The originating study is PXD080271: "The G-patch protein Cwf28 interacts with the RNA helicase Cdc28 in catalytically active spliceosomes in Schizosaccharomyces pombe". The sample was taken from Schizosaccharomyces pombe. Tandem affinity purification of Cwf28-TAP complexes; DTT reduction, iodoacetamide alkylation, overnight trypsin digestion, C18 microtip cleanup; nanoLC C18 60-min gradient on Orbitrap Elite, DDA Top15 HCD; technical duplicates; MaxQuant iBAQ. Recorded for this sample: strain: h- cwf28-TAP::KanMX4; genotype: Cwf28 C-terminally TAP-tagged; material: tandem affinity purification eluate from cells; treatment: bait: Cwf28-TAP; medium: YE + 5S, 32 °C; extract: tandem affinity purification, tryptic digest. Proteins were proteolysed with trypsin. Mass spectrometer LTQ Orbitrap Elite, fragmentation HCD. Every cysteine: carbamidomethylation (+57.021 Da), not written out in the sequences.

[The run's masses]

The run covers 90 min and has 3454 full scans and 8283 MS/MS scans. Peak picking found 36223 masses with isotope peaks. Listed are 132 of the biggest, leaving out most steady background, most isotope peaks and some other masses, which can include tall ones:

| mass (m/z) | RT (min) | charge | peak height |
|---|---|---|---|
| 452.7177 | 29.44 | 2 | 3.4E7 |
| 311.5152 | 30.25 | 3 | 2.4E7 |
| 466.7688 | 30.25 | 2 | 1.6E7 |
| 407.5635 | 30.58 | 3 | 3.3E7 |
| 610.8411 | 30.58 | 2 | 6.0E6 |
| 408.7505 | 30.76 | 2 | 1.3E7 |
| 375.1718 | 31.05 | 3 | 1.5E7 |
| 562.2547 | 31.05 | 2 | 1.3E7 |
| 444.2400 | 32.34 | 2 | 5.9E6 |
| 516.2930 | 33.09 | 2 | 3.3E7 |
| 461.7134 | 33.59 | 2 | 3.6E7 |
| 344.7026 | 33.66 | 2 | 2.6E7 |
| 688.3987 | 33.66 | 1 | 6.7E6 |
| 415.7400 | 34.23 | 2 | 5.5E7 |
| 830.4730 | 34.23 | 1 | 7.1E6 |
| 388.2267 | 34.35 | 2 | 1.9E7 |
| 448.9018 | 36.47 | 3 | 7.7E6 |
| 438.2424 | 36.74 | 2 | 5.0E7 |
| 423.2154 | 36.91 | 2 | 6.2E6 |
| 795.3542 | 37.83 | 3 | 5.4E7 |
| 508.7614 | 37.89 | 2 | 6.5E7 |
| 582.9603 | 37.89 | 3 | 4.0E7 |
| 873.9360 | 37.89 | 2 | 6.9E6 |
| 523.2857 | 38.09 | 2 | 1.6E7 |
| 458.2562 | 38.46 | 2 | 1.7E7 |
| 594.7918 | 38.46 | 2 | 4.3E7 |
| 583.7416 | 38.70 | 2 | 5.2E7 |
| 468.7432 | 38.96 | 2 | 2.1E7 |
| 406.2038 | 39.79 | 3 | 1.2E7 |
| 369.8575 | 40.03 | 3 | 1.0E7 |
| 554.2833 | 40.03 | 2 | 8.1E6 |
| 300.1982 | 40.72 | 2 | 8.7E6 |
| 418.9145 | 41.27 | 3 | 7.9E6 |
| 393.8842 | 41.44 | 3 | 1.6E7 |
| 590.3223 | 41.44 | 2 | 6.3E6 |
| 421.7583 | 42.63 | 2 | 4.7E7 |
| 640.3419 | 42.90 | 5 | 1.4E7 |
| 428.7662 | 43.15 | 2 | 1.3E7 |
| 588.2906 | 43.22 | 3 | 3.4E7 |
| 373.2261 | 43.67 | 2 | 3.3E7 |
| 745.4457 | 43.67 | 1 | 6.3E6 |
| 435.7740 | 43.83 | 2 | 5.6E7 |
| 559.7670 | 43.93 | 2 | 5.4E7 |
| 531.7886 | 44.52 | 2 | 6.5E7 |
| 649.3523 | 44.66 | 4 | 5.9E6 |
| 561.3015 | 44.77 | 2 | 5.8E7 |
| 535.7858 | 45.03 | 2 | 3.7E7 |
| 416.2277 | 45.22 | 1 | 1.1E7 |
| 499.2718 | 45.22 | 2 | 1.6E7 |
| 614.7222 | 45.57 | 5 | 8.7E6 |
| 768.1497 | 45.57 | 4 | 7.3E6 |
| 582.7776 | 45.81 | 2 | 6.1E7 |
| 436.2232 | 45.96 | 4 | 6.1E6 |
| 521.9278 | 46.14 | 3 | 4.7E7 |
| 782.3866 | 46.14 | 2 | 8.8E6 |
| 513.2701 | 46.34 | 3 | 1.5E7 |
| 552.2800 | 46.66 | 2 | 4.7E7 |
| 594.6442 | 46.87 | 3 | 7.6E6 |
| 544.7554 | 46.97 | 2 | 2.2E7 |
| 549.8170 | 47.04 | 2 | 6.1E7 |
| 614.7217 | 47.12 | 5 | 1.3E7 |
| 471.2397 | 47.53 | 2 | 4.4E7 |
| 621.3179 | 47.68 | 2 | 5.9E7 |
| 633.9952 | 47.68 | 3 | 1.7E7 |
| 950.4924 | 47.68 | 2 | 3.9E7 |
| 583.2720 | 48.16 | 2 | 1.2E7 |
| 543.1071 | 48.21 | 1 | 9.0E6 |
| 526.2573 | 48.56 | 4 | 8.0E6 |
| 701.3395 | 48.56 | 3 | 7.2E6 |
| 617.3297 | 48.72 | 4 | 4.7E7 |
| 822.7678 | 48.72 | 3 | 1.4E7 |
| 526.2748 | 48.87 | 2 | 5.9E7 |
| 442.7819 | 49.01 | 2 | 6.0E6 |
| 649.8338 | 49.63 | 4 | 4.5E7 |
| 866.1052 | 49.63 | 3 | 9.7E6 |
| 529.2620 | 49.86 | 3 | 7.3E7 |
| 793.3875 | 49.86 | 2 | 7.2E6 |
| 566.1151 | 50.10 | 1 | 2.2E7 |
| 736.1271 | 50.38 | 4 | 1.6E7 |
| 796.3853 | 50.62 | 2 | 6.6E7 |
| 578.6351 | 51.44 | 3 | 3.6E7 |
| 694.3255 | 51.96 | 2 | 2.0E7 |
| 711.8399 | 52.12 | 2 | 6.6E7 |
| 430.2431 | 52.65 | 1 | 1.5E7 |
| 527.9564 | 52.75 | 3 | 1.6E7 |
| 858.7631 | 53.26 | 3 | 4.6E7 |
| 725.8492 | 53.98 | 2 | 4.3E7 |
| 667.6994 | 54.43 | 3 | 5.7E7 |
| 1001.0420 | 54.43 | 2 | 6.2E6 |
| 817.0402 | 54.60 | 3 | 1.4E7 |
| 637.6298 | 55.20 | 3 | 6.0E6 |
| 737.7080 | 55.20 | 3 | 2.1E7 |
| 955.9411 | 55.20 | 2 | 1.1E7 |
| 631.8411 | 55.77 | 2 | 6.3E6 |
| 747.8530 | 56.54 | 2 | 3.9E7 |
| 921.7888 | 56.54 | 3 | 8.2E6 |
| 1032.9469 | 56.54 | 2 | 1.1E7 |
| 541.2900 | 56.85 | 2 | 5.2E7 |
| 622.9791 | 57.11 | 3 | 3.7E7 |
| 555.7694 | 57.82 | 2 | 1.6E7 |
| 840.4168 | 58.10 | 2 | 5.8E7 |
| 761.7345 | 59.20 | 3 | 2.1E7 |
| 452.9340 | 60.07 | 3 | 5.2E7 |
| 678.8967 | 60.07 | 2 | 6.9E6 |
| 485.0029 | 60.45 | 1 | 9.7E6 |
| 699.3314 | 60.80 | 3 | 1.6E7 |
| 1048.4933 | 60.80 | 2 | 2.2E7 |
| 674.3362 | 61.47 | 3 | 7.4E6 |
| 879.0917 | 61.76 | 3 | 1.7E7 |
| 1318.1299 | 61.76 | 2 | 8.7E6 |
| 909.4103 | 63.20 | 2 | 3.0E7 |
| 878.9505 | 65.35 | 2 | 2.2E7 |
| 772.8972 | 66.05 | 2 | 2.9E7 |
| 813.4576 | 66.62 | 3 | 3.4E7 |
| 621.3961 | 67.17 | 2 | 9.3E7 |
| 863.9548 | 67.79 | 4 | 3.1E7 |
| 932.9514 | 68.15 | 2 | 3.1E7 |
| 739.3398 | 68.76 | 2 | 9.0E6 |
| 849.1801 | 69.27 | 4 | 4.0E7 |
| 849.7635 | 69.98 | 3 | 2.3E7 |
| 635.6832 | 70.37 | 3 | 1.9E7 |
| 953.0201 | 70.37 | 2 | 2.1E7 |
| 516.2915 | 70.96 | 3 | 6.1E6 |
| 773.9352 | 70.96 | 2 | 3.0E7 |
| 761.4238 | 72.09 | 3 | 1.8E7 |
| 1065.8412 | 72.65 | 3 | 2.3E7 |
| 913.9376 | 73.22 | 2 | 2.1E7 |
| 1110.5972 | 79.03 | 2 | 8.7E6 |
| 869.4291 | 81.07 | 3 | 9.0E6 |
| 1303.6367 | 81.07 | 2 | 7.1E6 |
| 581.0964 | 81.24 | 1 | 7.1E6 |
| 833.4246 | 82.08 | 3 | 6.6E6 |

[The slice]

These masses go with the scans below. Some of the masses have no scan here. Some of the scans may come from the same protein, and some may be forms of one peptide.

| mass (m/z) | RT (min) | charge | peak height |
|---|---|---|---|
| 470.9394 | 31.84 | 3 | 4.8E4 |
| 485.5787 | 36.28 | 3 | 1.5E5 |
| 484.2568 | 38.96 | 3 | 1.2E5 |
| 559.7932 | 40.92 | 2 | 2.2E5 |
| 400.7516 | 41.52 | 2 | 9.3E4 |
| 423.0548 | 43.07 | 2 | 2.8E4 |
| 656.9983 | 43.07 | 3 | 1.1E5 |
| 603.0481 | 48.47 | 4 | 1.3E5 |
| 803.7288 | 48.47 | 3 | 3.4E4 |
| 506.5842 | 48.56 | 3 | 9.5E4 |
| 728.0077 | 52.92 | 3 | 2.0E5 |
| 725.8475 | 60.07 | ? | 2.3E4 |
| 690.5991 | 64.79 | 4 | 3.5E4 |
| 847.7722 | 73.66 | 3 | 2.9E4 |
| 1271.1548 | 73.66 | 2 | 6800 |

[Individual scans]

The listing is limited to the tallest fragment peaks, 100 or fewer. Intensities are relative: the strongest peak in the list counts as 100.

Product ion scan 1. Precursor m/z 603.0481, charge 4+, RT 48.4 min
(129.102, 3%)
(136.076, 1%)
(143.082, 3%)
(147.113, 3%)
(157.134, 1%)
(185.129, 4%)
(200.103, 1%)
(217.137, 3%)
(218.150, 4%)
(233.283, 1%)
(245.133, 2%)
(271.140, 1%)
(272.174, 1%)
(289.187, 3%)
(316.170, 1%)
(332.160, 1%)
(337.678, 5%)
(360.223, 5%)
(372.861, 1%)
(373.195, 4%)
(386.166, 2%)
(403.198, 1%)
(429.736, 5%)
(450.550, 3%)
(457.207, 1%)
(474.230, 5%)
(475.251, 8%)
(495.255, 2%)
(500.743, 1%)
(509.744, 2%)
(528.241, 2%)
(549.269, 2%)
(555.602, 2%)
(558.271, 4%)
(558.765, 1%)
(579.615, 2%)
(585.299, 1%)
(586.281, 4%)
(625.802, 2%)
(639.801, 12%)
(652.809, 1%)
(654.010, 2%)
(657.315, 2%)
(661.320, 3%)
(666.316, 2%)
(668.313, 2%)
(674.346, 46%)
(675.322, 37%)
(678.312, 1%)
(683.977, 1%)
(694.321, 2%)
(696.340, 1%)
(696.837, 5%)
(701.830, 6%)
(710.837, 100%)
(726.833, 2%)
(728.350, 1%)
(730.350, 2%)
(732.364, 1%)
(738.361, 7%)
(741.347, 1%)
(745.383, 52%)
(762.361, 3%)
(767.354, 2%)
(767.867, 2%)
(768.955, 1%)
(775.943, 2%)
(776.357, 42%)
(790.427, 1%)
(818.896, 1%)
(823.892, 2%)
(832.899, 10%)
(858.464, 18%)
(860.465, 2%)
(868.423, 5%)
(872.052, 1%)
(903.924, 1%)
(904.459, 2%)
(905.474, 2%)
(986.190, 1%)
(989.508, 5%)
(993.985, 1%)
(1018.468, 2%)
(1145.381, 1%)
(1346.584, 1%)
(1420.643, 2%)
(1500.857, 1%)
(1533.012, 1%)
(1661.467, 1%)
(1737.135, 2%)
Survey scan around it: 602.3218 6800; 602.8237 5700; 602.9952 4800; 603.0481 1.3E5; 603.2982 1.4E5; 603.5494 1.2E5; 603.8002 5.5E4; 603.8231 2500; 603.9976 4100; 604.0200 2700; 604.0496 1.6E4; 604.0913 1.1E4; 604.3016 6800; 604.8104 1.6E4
Suggested sequence: VKTDRDESSPYAAMLAAQDAAAK
Probability correct: 99%
From: Small ribosomal subunit protein uS11A (rps1401, P0CT56)
Ion assignments: y1+ +K (147.113), y2+ +A (218.150), y3+ +A (289.187), y4+ +A (360.223), y5+ +D (475.251), y7+ +AQ (674.346), y7++ (337.678), y8+ +A (745.383), y8++ (373.195), y9+ +L (858.464), y9++ (429.736), y10+ +M (989.508), y10++ (495.255), y14++ (696.340), y20+++ (694.321), b9+ (1018.468), b9++ (509.744), b10++ +P (558.271), b11++ +Y (639.801), b12++ +A (675.322), b12+++ (450.550), b13+ +A (1420.643), b13++ (710.837), b13+++ (474.230), b14++ +M (776.357), b15++ +L (832.899), b15+++ (555.602), b16++ +A (868.423), b17++ +A (903.924), b19+++ +QD (683.977), y1-H2O+ (129.102), y6-H2O+ (585.299), y6-NH3+ (586.281), y7-NH3+ (657.315), y8-NH3+ (728.350), b9-H2O++ (500.743), b10-H2O++ (549.269), b12-H2O++ (666.316), b13-H2O++ (701.830), b14-H2O++ (767.354), b15-H2O++ (823.892), int(AA) (143.082), int(LA-CO) (157.134), int(LA) (185.129), int(AQ) (200.103), int(ML-CO) (217.137), int(ML) (245.133), int(AAQ) (271.140), int(AML) (316.170), int(PYA) (332.160), int(AAQD) (386.166), int(PYAA) (403.198), Imm-Y (136.076)

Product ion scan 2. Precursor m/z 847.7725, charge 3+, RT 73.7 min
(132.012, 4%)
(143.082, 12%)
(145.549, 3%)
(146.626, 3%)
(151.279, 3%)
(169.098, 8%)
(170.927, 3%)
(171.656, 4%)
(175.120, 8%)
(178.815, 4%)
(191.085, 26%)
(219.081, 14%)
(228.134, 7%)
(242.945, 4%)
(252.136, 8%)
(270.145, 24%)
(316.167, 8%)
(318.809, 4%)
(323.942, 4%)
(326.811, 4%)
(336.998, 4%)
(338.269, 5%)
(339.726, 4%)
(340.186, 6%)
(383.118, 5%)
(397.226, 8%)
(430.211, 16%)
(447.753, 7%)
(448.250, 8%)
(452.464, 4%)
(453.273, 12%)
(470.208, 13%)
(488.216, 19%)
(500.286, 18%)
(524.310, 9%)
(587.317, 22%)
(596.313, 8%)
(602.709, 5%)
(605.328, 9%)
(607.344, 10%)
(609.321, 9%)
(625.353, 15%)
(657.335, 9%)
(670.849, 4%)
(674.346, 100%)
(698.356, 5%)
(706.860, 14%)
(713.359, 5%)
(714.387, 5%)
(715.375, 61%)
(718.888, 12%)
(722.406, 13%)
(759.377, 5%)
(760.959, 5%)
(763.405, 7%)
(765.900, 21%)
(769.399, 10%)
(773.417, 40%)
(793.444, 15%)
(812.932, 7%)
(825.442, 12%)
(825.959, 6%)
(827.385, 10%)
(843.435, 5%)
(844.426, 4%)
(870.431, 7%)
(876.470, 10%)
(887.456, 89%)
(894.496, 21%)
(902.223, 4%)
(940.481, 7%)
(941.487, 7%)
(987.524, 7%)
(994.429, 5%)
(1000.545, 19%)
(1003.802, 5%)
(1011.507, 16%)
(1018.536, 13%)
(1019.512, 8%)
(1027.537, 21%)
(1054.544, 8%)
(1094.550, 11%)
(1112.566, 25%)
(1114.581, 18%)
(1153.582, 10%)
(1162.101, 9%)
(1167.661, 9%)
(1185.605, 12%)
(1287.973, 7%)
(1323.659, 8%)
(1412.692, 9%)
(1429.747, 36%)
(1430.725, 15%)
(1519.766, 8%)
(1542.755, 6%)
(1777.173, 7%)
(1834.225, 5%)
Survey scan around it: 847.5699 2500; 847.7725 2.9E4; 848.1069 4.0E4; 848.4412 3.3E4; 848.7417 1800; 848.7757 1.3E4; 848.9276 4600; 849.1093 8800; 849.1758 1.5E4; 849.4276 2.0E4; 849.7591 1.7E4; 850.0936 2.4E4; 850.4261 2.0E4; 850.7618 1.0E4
Suggested sequence: SMPATPLELATPFANLNVSSPLDR
Probability correct: 99%
From: RNA-binding post-transcriptional regulator cip2 (cip2, Q09868)
Ion assignments: y1+ +R (175.120), y4+ +PLD (500.286), y5+ +S (587.317), y6+ +S (674.346), y7+ +V (773.417), y8+ +N (887.456), y9+ +L (1000.545), y10+ +N (1114.581), y11+ +A (1185.605), y13+ +PF (1429.747), y13++ (715.375), y14++ +T (765.900), y19++ (1027.537), y22++ +PAT (1162.101), b2+ +SM (219.081), b5+ +PAT (488.216), b7+ +PL (698.356), b8+ +E (827.385), b9+ +L (940.481), b10+ +A (1011.507), b11+ +T (1112.566), y8-NH3+ (870.431), y13-NH3+ (1412.692), y13-NH3++ (706.860), y19-H2O++ (1018.536), b5-H2O+ (470.208), b11-H2O+ (1094.550), a2+ (191.085), int(PA) (169.098), int(NL) (228.134), int(PAT-H2O) (252.136), int(PAT) (270.145), int(PFA) (316.167), int(PLE) (340.186), int(PFAN) (430.211), int(PLEL) (453.273), int(PLELA) (524.310), int(PATPLE) (609.321), int(PLELAT) (625.353), int(PFANLN) (657.335), b9+ isotope (941.487)

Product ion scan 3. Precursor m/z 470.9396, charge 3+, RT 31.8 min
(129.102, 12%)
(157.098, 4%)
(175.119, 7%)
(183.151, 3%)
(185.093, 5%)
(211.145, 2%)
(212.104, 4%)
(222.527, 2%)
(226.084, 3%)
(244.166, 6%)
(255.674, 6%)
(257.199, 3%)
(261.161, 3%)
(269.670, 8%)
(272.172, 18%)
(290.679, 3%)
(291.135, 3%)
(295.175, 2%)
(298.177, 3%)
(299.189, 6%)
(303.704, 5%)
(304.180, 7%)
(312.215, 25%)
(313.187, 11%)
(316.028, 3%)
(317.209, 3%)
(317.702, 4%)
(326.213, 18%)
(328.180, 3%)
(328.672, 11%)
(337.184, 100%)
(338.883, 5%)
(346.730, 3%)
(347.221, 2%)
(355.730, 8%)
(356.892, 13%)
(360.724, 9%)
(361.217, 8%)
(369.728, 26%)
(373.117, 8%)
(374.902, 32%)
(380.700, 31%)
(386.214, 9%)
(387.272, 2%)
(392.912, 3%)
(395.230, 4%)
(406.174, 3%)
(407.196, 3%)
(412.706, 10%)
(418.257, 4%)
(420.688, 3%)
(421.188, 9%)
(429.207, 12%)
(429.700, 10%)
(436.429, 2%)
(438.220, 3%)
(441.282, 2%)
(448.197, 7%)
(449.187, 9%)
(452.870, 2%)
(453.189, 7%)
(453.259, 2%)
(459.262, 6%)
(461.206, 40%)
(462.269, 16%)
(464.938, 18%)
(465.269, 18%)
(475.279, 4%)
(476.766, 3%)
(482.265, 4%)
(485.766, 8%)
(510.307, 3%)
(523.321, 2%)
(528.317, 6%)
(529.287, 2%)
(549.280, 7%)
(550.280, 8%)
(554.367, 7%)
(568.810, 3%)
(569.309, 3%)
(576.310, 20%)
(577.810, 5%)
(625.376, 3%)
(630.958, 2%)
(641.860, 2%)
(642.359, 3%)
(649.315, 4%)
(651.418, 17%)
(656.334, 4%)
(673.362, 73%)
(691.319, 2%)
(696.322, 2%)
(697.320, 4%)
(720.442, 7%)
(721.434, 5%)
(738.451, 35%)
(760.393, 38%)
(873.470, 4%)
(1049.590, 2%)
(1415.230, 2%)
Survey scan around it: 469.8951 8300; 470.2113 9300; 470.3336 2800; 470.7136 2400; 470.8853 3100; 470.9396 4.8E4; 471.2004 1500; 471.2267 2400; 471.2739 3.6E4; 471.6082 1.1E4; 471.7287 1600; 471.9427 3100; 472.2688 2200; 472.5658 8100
Suggested sequence: KKPSPLSPNSSIR
Probability correct: 99%
From: Probable serine/threonine-protein kinase C70.05c (SPCC70.05c, O74526)
Ion assignments: y1+ +R (175.119), y4+ +SSI (462.269), y5+ +N (576.310), y6+ +P (673.362), y6++ (337.184), y7+ +S (760.393), y7++ (380.700), y8+ +L (873.470), y9++ +P (485.766), y10++ +S (529.287), y11++ +P (577.810), y12++ +K (641.860), b2+ +KK (257.199), b2++ (129.102), b4+ +PS (441.282), b5++ +P (269.670), b6+ +L (651.418), b6++ (326.213), b7+ +S (738.451), b7++ (369.728), b8++ +P (418.257), b9++ +N (475.279), y6-NH3+ (656.334), y6-H2O++ (328.180), y6-NH3++ (328.672), y9-H2O++ (476.766), y11-H2O++ (568.810), b5-NH3++ (261.161), b6-H2O++ (317.209), b6-NH3++ (317.702), b7-H2O+ (720.442), b7-NH3+ (721.434), b7-H2O++ (360.724), b7-NH3++ (361.217), prec-H2O+++ (464.938), prec-NH3+++ (465.269), int(PS-CO) (157.098), int(PL-CO) (183.151), int(PS) (185.093), int(PL) (211.145), int(PN) (212.104), int(KPS-H2O) (295.175), int(SPL) (298.177), int(KPS) (313.187), int(PSPL) (395.230), y11-H2O++ isotope (569.309), y12++ isotope (642.359)

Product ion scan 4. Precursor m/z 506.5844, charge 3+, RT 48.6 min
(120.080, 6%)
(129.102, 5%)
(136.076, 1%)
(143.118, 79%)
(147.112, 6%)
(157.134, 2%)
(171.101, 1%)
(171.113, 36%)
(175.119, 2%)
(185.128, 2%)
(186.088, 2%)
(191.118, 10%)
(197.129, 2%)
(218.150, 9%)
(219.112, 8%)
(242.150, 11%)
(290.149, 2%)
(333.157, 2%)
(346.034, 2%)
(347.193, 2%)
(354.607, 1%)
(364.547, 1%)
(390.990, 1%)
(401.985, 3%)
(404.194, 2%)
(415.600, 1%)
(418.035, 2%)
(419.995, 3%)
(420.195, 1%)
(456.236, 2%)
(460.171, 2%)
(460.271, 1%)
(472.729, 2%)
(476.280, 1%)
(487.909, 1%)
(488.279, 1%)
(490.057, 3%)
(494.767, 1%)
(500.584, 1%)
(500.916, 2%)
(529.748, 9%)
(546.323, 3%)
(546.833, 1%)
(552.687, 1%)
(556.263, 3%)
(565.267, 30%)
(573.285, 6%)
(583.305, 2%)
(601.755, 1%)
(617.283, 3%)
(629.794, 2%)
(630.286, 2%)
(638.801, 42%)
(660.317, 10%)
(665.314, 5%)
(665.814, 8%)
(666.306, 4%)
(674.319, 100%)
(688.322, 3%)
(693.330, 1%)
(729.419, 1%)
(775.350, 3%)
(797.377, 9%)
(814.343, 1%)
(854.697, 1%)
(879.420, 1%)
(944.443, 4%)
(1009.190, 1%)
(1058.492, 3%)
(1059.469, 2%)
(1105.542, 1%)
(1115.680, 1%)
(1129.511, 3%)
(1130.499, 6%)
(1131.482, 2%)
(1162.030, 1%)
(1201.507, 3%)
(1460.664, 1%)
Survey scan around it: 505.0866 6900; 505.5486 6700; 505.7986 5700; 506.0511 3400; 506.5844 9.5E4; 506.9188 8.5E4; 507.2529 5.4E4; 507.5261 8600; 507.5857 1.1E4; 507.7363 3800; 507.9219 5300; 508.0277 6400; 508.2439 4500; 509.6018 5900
Suggested sequence: GLAFANFHSPEEAK
Probability correct: 99%
From: RNA-binding post-transcriptional regulator cip2 (cip2, Q09868)
Ion assignments: y1+ +K (147.112), y2+ +A (218.150), y3+ +E (347.193), y5+ +PE (573.285), y6+ +S (660.317), y7+ +H (797.377), y8+ +F (944.443), y8++ (472.729), y9+ +N (1058.492), y9++ (529.748), y10+ +A (1129.511), y10++ (565.267), y11++ +F (638.801), y12++ +A (674.319), b2+ +GL (171.113), b3+ +A (242.150), y1-H2O+ (129.102), y5-NH3+ (556.263), y11-H2O++ (629.794), y11-NH3++ (630.286), y12-H2O++ (665.314), y12-NH3++ (665.814), a2+ (143.118), prec-H2O+++ (500.584), prec-NH3+++ (500.916), int(LA-CO) (157.134), int(LA) (185.128), int(AN) (186.088), int(AF-CO) (191.118), int(AF) (219.112), int(AFA) (290.149), int(FAN) (333.157), int(AFAN) (404.194), Imm-F (120.080)

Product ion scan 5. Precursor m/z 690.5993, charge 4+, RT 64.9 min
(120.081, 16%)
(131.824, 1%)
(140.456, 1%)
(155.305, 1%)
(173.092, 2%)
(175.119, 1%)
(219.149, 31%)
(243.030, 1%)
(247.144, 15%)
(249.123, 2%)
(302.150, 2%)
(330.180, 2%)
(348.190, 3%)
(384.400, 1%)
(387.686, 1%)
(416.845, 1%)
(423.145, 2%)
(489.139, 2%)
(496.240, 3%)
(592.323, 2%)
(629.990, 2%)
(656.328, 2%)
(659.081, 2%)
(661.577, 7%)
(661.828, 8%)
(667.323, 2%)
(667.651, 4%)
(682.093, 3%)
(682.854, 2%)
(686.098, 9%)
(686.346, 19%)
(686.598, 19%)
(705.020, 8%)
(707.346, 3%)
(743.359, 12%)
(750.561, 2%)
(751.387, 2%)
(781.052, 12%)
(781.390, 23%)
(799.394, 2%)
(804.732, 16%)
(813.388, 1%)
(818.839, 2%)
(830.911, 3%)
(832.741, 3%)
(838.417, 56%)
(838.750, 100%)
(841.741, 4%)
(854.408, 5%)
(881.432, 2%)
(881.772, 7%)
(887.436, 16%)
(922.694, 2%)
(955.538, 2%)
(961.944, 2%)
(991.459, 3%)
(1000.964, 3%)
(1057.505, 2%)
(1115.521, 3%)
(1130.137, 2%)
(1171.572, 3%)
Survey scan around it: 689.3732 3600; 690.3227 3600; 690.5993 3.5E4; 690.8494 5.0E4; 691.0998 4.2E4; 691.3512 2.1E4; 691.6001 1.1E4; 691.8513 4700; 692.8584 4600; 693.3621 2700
Suggested sequence: VFTALDIPRPYAFNYHFDNGVFR
Probability correct: 99%
From: RNA-binding post-transcriptional regulator cip2 (cip2, Q09868)
Ion assignments: y1+ +R (175.119), y5+ (592.323), y6+ +D (707.346), y7+ +F (854.408), y8+ +H (991.459), y8++ (496.240), y16+++ (667.323), y17+++ +I (705.020), y18+++ +D (743.359), y19+++ +L (781.052), y20+++ +A (804.732), y21+++ +T (838.417), y22+++ +F (887.436), b2+ +VF (247.144), b3+ +T (348.190), b21+++ (813.388), b3-H2O+ (330.180), a2+ (219.149), prec-H2O++++ (686.098), prec-NH3++++ (686.346), int(TA) (173.092), int(FT) (249.123), Imm-F (120.081), y16+++ isotope (667.651), prec-NH3++++ isotope (686.598), y19+++ isotope (781.390), y21+++ isotope (838.750)

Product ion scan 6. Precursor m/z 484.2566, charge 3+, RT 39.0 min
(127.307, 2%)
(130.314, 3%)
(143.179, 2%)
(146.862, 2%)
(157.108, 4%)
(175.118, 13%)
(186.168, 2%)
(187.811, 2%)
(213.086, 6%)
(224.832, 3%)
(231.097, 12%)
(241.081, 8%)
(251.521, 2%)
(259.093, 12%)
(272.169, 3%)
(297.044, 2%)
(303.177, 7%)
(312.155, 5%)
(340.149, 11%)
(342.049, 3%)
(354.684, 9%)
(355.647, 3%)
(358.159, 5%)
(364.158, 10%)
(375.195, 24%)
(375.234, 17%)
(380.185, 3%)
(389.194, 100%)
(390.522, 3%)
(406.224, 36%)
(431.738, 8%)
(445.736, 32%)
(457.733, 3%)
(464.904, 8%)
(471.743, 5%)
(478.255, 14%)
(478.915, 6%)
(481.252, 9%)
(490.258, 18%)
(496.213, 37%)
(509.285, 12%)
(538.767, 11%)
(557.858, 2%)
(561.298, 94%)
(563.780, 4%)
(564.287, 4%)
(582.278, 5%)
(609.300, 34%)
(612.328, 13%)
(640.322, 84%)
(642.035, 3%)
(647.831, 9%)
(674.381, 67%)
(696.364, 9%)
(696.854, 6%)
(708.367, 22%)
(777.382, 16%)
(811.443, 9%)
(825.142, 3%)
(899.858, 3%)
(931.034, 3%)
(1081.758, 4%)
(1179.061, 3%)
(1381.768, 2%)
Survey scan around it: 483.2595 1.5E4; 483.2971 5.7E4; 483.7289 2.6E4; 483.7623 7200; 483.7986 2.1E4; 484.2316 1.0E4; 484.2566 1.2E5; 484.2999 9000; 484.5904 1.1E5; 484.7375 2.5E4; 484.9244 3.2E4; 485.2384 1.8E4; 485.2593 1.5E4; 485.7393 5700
Suggested sequence: RPAPSMHLADSIR
Probability correct: 99%
From: RNA-binding post-transcriptional regulator cip2 (cip2, Q09868)
Ion assignments: y1+ +R (175.118), y3+ +SI (375.234), y4+ +D (490.258), y5+ +A (561.298), y6+ +L (674.381), y7+ +H (811.443), y7++ (406.224), y8++ +M (471.743), y10++ +PS (563.780), y12++ +PA (647.831), b5+ (509.285), b6+ +M (640.322), b7+ +H (777.382), b7++ (389.194), b8++ +L (445.736), b9++ +A (481.252), b10++ +D (538.767), b11++ +S (582.278), y1-H2O+ (157.108), b6-NH3++ (312.155), b7-H2O++ (380.185), a6+ (612.328), prec-H2O+++ (478.255), y10++ isotope (564.287)

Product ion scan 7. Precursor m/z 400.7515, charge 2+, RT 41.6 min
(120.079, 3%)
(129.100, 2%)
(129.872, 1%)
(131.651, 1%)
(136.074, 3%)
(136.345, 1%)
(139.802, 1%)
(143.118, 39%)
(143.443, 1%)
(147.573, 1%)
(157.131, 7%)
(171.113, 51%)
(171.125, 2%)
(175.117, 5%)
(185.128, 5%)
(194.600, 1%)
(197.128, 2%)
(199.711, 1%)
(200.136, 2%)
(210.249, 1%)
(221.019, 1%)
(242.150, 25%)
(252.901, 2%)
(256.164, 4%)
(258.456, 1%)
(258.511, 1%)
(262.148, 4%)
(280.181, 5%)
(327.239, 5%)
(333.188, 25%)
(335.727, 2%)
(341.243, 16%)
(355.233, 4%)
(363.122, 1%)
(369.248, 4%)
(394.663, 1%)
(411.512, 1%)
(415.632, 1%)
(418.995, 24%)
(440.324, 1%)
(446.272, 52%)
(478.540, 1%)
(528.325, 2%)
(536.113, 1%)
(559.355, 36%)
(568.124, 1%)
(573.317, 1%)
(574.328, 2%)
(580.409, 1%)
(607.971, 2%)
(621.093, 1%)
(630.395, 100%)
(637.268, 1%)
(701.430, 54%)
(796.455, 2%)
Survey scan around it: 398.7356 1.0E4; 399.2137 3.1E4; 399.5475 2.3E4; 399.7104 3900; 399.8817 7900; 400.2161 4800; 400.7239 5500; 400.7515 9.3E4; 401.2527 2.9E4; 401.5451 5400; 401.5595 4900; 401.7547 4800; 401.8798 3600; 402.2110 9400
Suggested sequence: VAALLASR
Probability correct: 99%
From: RNA-binding post-transcriptional regulator cip2 (cip2, Q09868)
Ion assignments: y1+ +R (175.117), y2+ +S (262.148), y3+ +A (333.188), y4+ +L (446.272), y5+ +L (559.355), y5++ (280.181), y6+ +A (630.395), y7+ +A (701.430), b2+ +VA (171.113), b3+ +A (242.150), b4+ +L (355.233), a2+ (143.118), a4+ (327.239), int(AL) (185.128), int(AAL) (256.164), int(AALL) (369.248)

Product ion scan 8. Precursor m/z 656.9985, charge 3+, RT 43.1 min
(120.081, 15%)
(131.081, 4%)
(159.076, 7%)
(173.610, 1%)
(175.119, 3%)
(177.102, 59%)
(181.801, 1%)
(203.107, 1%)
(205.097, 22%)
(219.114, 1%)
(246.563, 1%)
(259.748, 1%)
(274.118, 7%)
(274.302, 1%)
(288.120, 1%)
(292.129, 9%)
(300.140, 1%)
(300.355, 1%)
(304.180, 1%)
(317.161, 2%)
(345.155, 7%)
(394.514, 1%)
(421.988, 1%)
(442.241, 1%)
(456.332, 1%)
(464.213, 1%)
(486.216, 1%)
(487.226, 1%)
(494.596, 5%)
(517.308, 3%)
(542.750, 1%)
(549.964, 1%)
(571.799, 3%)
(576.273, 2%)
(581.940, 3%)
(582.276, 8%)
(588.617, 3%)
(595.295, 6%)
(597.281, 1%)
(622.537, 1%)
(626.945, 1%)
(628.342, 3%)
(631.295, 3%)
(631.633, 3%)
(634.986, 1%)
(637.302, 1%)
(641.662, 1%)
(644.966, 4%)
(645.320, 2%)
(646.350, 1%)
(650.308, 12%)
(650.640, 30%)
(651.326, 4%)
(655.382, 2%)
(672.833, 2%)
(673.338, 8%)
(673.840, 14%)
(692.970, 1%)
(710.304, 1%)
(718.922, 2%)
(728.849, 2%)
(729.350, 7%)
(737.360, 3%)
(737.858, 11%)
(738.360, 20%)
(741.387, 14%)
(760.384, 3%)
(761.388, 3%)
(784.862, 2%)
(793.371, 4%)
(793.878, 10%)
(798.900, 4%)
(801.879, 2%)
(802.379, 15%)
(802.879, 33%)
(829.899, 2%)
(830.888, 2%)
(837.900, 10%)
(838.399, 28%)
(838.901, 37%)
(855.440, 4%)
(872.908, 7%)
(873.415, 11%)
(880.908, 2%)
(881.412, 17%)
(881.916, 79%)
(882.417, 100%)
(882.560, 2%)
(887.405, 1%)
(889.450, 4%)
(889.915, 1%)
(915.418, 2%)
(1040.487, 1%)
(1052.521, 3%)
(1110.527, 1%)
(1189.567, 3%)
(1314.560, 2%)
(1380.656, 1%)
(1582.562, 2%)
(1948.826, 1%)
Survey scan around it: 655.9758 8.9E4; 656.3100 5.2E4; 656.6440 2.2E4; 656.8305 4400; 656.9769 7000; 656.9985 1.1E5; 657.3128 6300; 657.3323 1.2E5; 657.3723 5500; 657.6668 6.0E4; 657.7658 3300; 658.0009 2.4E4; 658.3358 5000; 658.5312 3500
Suggested sequence: QMLDPEISTANNPSAKPR
Probability correct: 70%
From: RNA-binding post-transcriptional regulator cip2 (cip2, Q09868), if the peptide is right
Ion assignments: y1+ +R (175.119), y6+ (655.382), y8++ +NN (442.241), y11++ +STA (571.799), y12++ +I (628.342), y14++ +PE (741.387), y15++ +D (798.900), y16++ +L (855.440), prec-NH3+++ (651.326)

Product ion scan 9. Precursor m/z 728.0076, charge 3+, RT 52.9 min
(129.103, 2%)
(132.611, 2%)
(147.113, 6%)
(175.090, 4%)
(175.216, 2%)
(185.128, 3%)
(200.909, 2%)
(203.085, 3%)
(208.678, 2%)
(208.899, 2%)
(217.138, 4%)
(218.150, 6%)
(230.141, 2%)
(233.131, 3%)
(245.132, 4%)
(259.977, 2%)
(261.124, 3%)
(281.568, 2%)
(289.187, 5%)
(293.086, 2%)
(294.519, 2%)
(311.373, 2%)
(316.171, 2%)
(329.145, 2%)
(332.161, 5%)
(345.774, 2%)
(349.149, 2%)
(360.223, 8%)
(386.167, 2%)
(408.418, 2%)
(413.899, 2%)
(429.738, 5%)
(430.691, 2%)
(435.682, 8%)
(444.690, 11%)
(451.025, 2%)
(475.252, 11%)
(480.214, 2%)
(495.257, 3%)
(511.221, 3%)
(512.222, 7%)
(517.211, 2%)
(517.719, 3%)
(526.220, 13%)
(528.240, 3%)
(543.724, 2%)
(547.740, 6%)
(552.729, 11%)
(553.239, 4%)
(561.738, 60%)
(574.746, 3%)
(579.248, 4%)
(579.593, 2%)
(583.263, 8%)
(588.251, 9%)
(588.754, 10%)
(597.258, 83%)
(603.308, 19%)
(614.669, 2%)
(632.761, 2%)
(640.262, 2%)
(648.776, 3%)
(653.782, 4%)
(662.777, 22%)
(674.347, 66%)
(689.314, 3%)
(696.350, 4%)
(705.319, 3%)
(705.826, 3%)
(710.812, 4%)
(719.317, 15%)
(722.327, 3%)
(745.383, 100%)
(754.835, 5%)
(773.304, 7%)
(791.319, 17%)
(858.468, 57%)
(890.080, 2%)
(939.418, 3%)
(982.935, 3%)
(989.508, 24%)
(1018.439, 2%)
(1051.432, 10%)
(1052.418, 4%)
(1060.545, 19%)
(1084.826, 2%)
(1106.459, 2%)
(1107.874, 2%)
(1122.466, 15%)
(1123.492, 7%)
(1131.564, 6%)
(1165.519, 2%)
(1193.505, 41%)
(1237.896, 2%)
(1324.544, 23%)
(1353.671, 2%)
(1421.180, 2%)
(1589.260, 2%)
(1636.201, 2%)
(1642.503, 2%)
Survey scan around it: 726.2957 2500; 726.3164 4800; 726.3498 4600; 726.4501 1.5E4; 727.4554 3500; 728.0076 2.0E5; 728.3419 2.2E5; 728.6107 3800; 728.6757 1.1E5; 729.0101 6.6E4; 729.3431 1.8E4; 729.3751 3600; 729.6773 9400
Compared with scan 1, the neutral mass is about 227.16 Da lighter. Recurring here: scan 1's y5+, y7+, y8+, y9+, y9++, y10+, y10++ and y14++. Moved by the same mass, divided by the ion's charge: scan 1's b9+ to 791.319 (b7+ here), b10++ to 444.690 (b8++ here), b11++ to 526.220 (b9++ here), b12++ to 561.738 (b10++ here), b13+ to 1193.505 (b11+ here).
Suggested sequence: TDRDESSPYAAMLAAQDAAAK
Probability correct: 99%
From: Small ribosomal subunit protein uS11A (rps1401, P0CT56)
Ion assignments: y1+ +K (147.113), y2+ +A (218.150), y3+ +A (289.187), y4+ +A (360.223), y5+ +D (475.252), y6+ +Q (603.308), y7+ +A (674.347), y8+ +A (745.383), y9+ +L (858.468), y9++ (429.738), y10+ +M (989.508), y10++ (495.257), y11+ +A (1060.545), y14++ +PYA (696.350), b7+ (791.319), b8++ +P (444.690), b9+ +Y (1051.432), b9++ (526.220), b10+ +A (1122.466), b10++ (561.738), b11+ +A (1193.505), b11++ (597.258), b12+ +M (1324.544), b12++ (662.777), b13++ +L (719.317), b14++ +A (754.835), b19++ (982.935), y1-H2O+ (129.103), b7-H2O+ (773.304), b8-H2O++ (435.682), b9-H2O++ (517.211), b10-H2O++ (552.729), b11-H2O++ (588.251), b13-NH3++ (710.812), a11+ (1165.519), prec-NH3+++ (722.327), int(AM-CO) (175.090), int(LA) (185.128), int(AM) (203.085), int(ML-CO) (217.138), int(ML) (245.132), int(PY) (261.124), int(AML) (316.171), int(DAAA) (329.145), int(PYA) (332.161), int(AAQD) (386.167), b11-H2O++ isotope (588.754)

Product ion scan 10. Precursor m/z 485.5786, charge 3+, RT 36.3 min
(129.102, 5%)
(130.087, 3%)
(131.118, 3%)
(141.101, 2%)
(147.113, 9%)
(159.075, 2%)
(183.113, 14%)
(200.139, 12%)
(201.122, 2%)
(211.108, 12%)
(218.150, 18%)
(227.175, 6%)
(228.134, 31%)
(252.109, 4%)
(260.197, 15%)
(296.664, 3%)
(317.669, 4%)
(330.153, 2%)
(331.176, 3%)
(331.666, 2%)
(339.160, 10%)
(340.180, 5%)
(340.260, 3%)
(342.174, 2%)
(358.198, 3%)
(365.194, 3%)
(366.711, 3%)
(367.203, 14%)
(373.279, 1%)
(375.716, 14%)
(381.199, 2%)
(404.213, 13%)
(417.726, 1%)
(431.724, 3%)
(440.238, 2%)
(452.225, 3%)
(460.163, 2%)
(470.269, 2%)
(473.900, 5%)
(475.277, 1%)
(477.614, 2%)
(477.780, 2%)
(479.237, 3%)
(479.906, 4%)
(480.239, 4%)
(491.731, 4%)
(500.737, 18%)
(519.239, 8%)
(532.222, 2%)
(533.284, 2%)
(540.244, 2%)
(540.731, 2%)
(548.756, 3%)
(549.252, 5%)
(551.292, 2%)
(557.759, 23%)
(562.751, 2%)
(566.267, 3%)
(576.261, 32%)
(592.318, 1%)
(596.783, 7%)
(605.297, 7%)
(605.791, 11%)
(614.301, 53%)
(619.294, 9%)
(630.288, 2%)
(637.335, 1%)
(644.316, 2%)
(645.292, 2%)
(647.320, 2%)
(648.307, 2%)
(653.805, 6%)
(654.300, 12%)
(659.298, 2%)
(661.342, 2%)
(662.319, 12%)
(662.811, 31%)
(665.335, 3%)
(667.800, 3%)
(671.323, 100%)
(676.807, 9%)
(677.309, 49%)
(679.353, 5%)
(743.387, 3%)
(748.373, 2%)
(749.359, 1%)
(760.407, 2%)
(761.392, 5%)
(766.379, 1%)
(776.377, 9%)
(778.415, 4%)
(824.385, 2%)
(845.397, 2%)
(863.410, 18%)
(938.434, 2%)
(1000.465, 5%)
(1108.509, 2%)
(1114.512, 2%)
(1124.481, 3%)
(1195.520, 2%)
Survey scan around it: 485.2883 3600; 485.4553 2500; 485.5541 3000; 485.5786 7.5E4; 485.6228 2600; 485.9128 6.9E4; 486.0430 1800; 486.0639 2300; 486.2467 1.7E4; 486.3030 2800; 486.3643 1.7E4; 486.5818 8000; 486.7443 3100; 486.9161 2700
Suggested sequence: LNLNHSVTGDGEAK
Probability correct: 99%
From: RNA-binding post-transcriptional regulator cip2 (cip2, Q09868)
Ion assignments: y1+ +K (147.113), y2+ +A (218.150), y4+ +GE (404.213), y5+ +D (519.239), y6+ +G (576.261), y7+ +T (677.309), y7++ (339.160), y8+ +V (776.377), y9+ +S (863.410), y10+ +H (1000.465), y10++ (500.737), y11+ +N (1114.512), y11++ (557.759), y12++ +L (614.301), y13++ +N (671.323), b2+ +LN (228.134), b5+ +LNH (592.318), b5++ (296.664), b6+ +S (679.353), b6++ (340.180), b7+ +V (778.415), b8++ +T (440.238), b12++ (619.294), y1-H2O+ (129.102), y1-NH3+ (130.087), y2-NH3+ (201.122), y7-H2O+ (659.298), y7-H2O++ (330.153), y9-H2O+ (845.397), y10-H2O++ (491.731), y11-H2O++ (548.756), y11-NH3++ (549.252), y12-H2O++ (605.297), y12-NH3++ (605.791), y13-NH3++ (662.811), b2-NH3+ (211.108), b6-H2O+ (661.342), b6-NH3+ (662.319), b6-H2O++ (331.176), b6-NH3++ (331.666), b7-H2O+ (760.407), b7-NH3+ (761.392), b7-NH3++ (381.199), b8-NH3++ (431.724), a2+ (200.139), prec-NH3+++ (479.906), int(TG) (159.075), int(NH) (252.109), int(NLN) (342.174), int(LNH) (365.194), int(LNHS) (452.225), int(NLNH) (479.237), prec-NH3+++ isotope (480.239)

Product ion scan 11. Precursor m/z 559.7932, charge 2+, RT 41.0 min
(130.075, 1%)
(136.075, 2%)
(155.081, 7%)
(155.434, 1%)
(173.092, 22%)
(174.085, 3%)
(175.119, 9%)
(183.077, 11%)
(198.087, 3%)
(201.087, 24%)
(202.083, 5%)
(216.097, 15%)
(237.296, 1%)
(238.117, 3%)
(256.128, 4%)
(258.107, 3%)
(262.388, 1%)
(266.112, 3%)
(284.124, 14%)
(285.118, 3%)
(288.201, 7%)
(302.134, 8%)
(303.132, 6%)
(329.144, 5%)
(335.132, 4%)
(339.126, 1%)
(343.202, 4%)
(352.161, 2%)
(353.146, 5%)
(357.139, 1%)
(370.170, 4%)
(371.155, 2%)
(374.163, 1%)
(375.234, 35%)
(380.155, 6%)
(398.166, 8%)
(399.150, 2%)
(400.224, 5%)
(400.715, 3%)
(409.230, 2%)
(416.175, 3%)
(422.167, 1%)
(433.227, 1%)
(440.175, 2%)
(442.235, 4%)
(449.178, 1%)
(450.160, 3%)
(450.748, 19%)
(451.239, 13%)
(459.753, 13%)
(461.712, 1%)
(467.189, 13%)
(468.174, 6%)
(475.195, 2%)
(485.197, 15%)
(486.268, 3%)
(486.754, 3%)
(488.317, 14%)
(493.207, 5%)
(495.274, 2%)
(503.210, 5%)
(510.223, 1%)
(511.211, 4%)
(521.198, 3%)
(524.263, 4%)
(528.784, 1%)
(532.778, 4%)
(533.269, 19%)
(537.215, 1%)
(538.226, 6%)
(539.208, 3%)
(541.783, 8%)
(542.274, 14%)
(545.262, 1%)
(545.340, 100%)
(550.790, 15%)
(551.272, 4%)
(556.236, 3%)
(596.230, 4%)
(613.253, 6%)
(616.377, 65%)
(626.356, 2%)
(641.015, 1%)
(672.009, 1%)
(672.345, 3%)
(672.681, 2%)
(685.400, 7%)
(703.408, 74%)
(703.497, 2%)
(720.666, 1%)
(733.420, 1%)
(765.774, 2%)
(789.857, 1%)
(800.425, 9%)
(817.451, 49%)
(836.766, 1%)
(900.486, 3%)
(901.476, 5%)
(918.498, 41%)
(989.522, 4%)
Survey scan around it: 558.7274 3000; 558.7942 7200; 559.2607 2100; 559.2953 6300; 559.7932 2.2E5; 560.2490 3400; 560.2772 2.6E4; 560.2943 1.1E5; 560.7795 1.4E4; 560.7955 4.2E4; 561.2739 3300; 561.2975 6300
Suggested sequence: EATNSAGLSLR
Probability correct: 99%
From: RNA-binding post-transcriptional regulator cip2 (cip2, Q09868)
Ion assignments: y1+ +R (175.119), y2+ +L (288.201), y3+ +S (375.234), y4+ +L (488.317), y5+ +G (545.340), y6+ +A (616.377), y7+ +S (703.408), y8+ +N (817.451), y8++ (409.230), y9+ +T (918.498), y9++ (459.753), y10++ +A (495.274), b2+ +EA (201.087), b3+ +T (302.134), b4+ +N (416.175), b5+ +S (503.210), y7-H2O+ (685.400), y7-H2O++ (343.202), y8-NH3+ (800.425), y8-H2O++ (400.224), y8-NH3++ (400.715), y9-H2O+ (900.486), y9-NH3+ (901.476), y9-H2O++ (450.748), y9-NH3++ (451.239), y10-H2O++ (486.268), y10-NH3++ (486.754), b2-H2O+ (183.077), b3-H2O+ (284.124), b4-H2O+ (398.166), b4-NH3+ (399.150), b5-H2O+ (485.197), b6-H2O+ (556.236), b7-H2O+ (613.253), a2+ (173.092), prec-H2O++ (550.790), int(NS-CO) (174.085), int(TN-H2O) (198.087), int(NS) (202.083), int(TN) (216.097), int(TNS-H2O) (285.118), int(TNS) (303.132), int(ATNS) (374.163)

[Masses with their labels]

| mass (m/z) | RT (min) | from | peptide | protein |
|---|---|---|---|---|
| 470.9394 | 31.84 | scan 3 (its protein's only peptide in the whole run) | KKPSPLSPNSSIR | SPCC70.05c (rests on one peptide) |
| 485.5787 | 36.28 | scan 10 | LNLNHSVTGDGEAK | cip2 |
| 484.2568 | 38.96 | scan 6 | RPAPSMHLADSIR | cip2 |
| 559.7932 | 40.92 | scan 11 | EATNSAGLSLR | cip2 |
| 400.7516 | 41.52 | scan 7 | VAALLASR | cip2 |
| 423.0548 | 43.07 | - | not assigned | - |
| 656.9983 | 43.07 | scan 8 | QMLDPEISTANNPSAKPR (uncertain) | cip2, if the peptide is right |
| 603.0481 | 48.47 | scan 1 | VKTDRDESSPYAAMLAAQDAAAK | rps1401 |
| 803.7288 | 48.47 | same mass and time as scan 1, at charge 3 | VKTDRDESSPYAAMLAAQDAAAK | rps1401 |
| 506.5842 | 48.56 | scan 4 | GLAFANFHSPEEAK | cip2 |
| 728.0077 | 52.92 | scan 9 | TDRDESSPYAAMLAAQDAAAK | rps1401 |
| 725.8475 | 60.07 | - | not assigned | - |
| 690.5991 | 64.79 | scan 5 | VFTALDIPRPYAFNYHFDNGVFR | cip2 |
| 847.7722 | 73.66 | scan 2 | SMPATPLELATPFANLNVSSPLDR | cip2 |
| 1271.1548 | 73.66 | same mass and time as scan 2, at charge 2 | SMPATPLELATPFANLNVSSPLDR | cip2 |

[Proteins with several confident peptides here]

- Scans 1 and 9: 2 peptides of Small ribosomal subunit protein uS11A (rps1401, P0CT56). These scans cover residues 50-72 of its 139 residues.
- Scans 2, 4, 5, 6, 7, 10 and 11: 7 peptides of RNA-binding post-transcriptional regulator cip2 (cip2, Q09868). These scans cover residues 150-160, 251-287, 391-412, 488-500 and 516-539 of its 576 residues. Scan 8 may belong here too.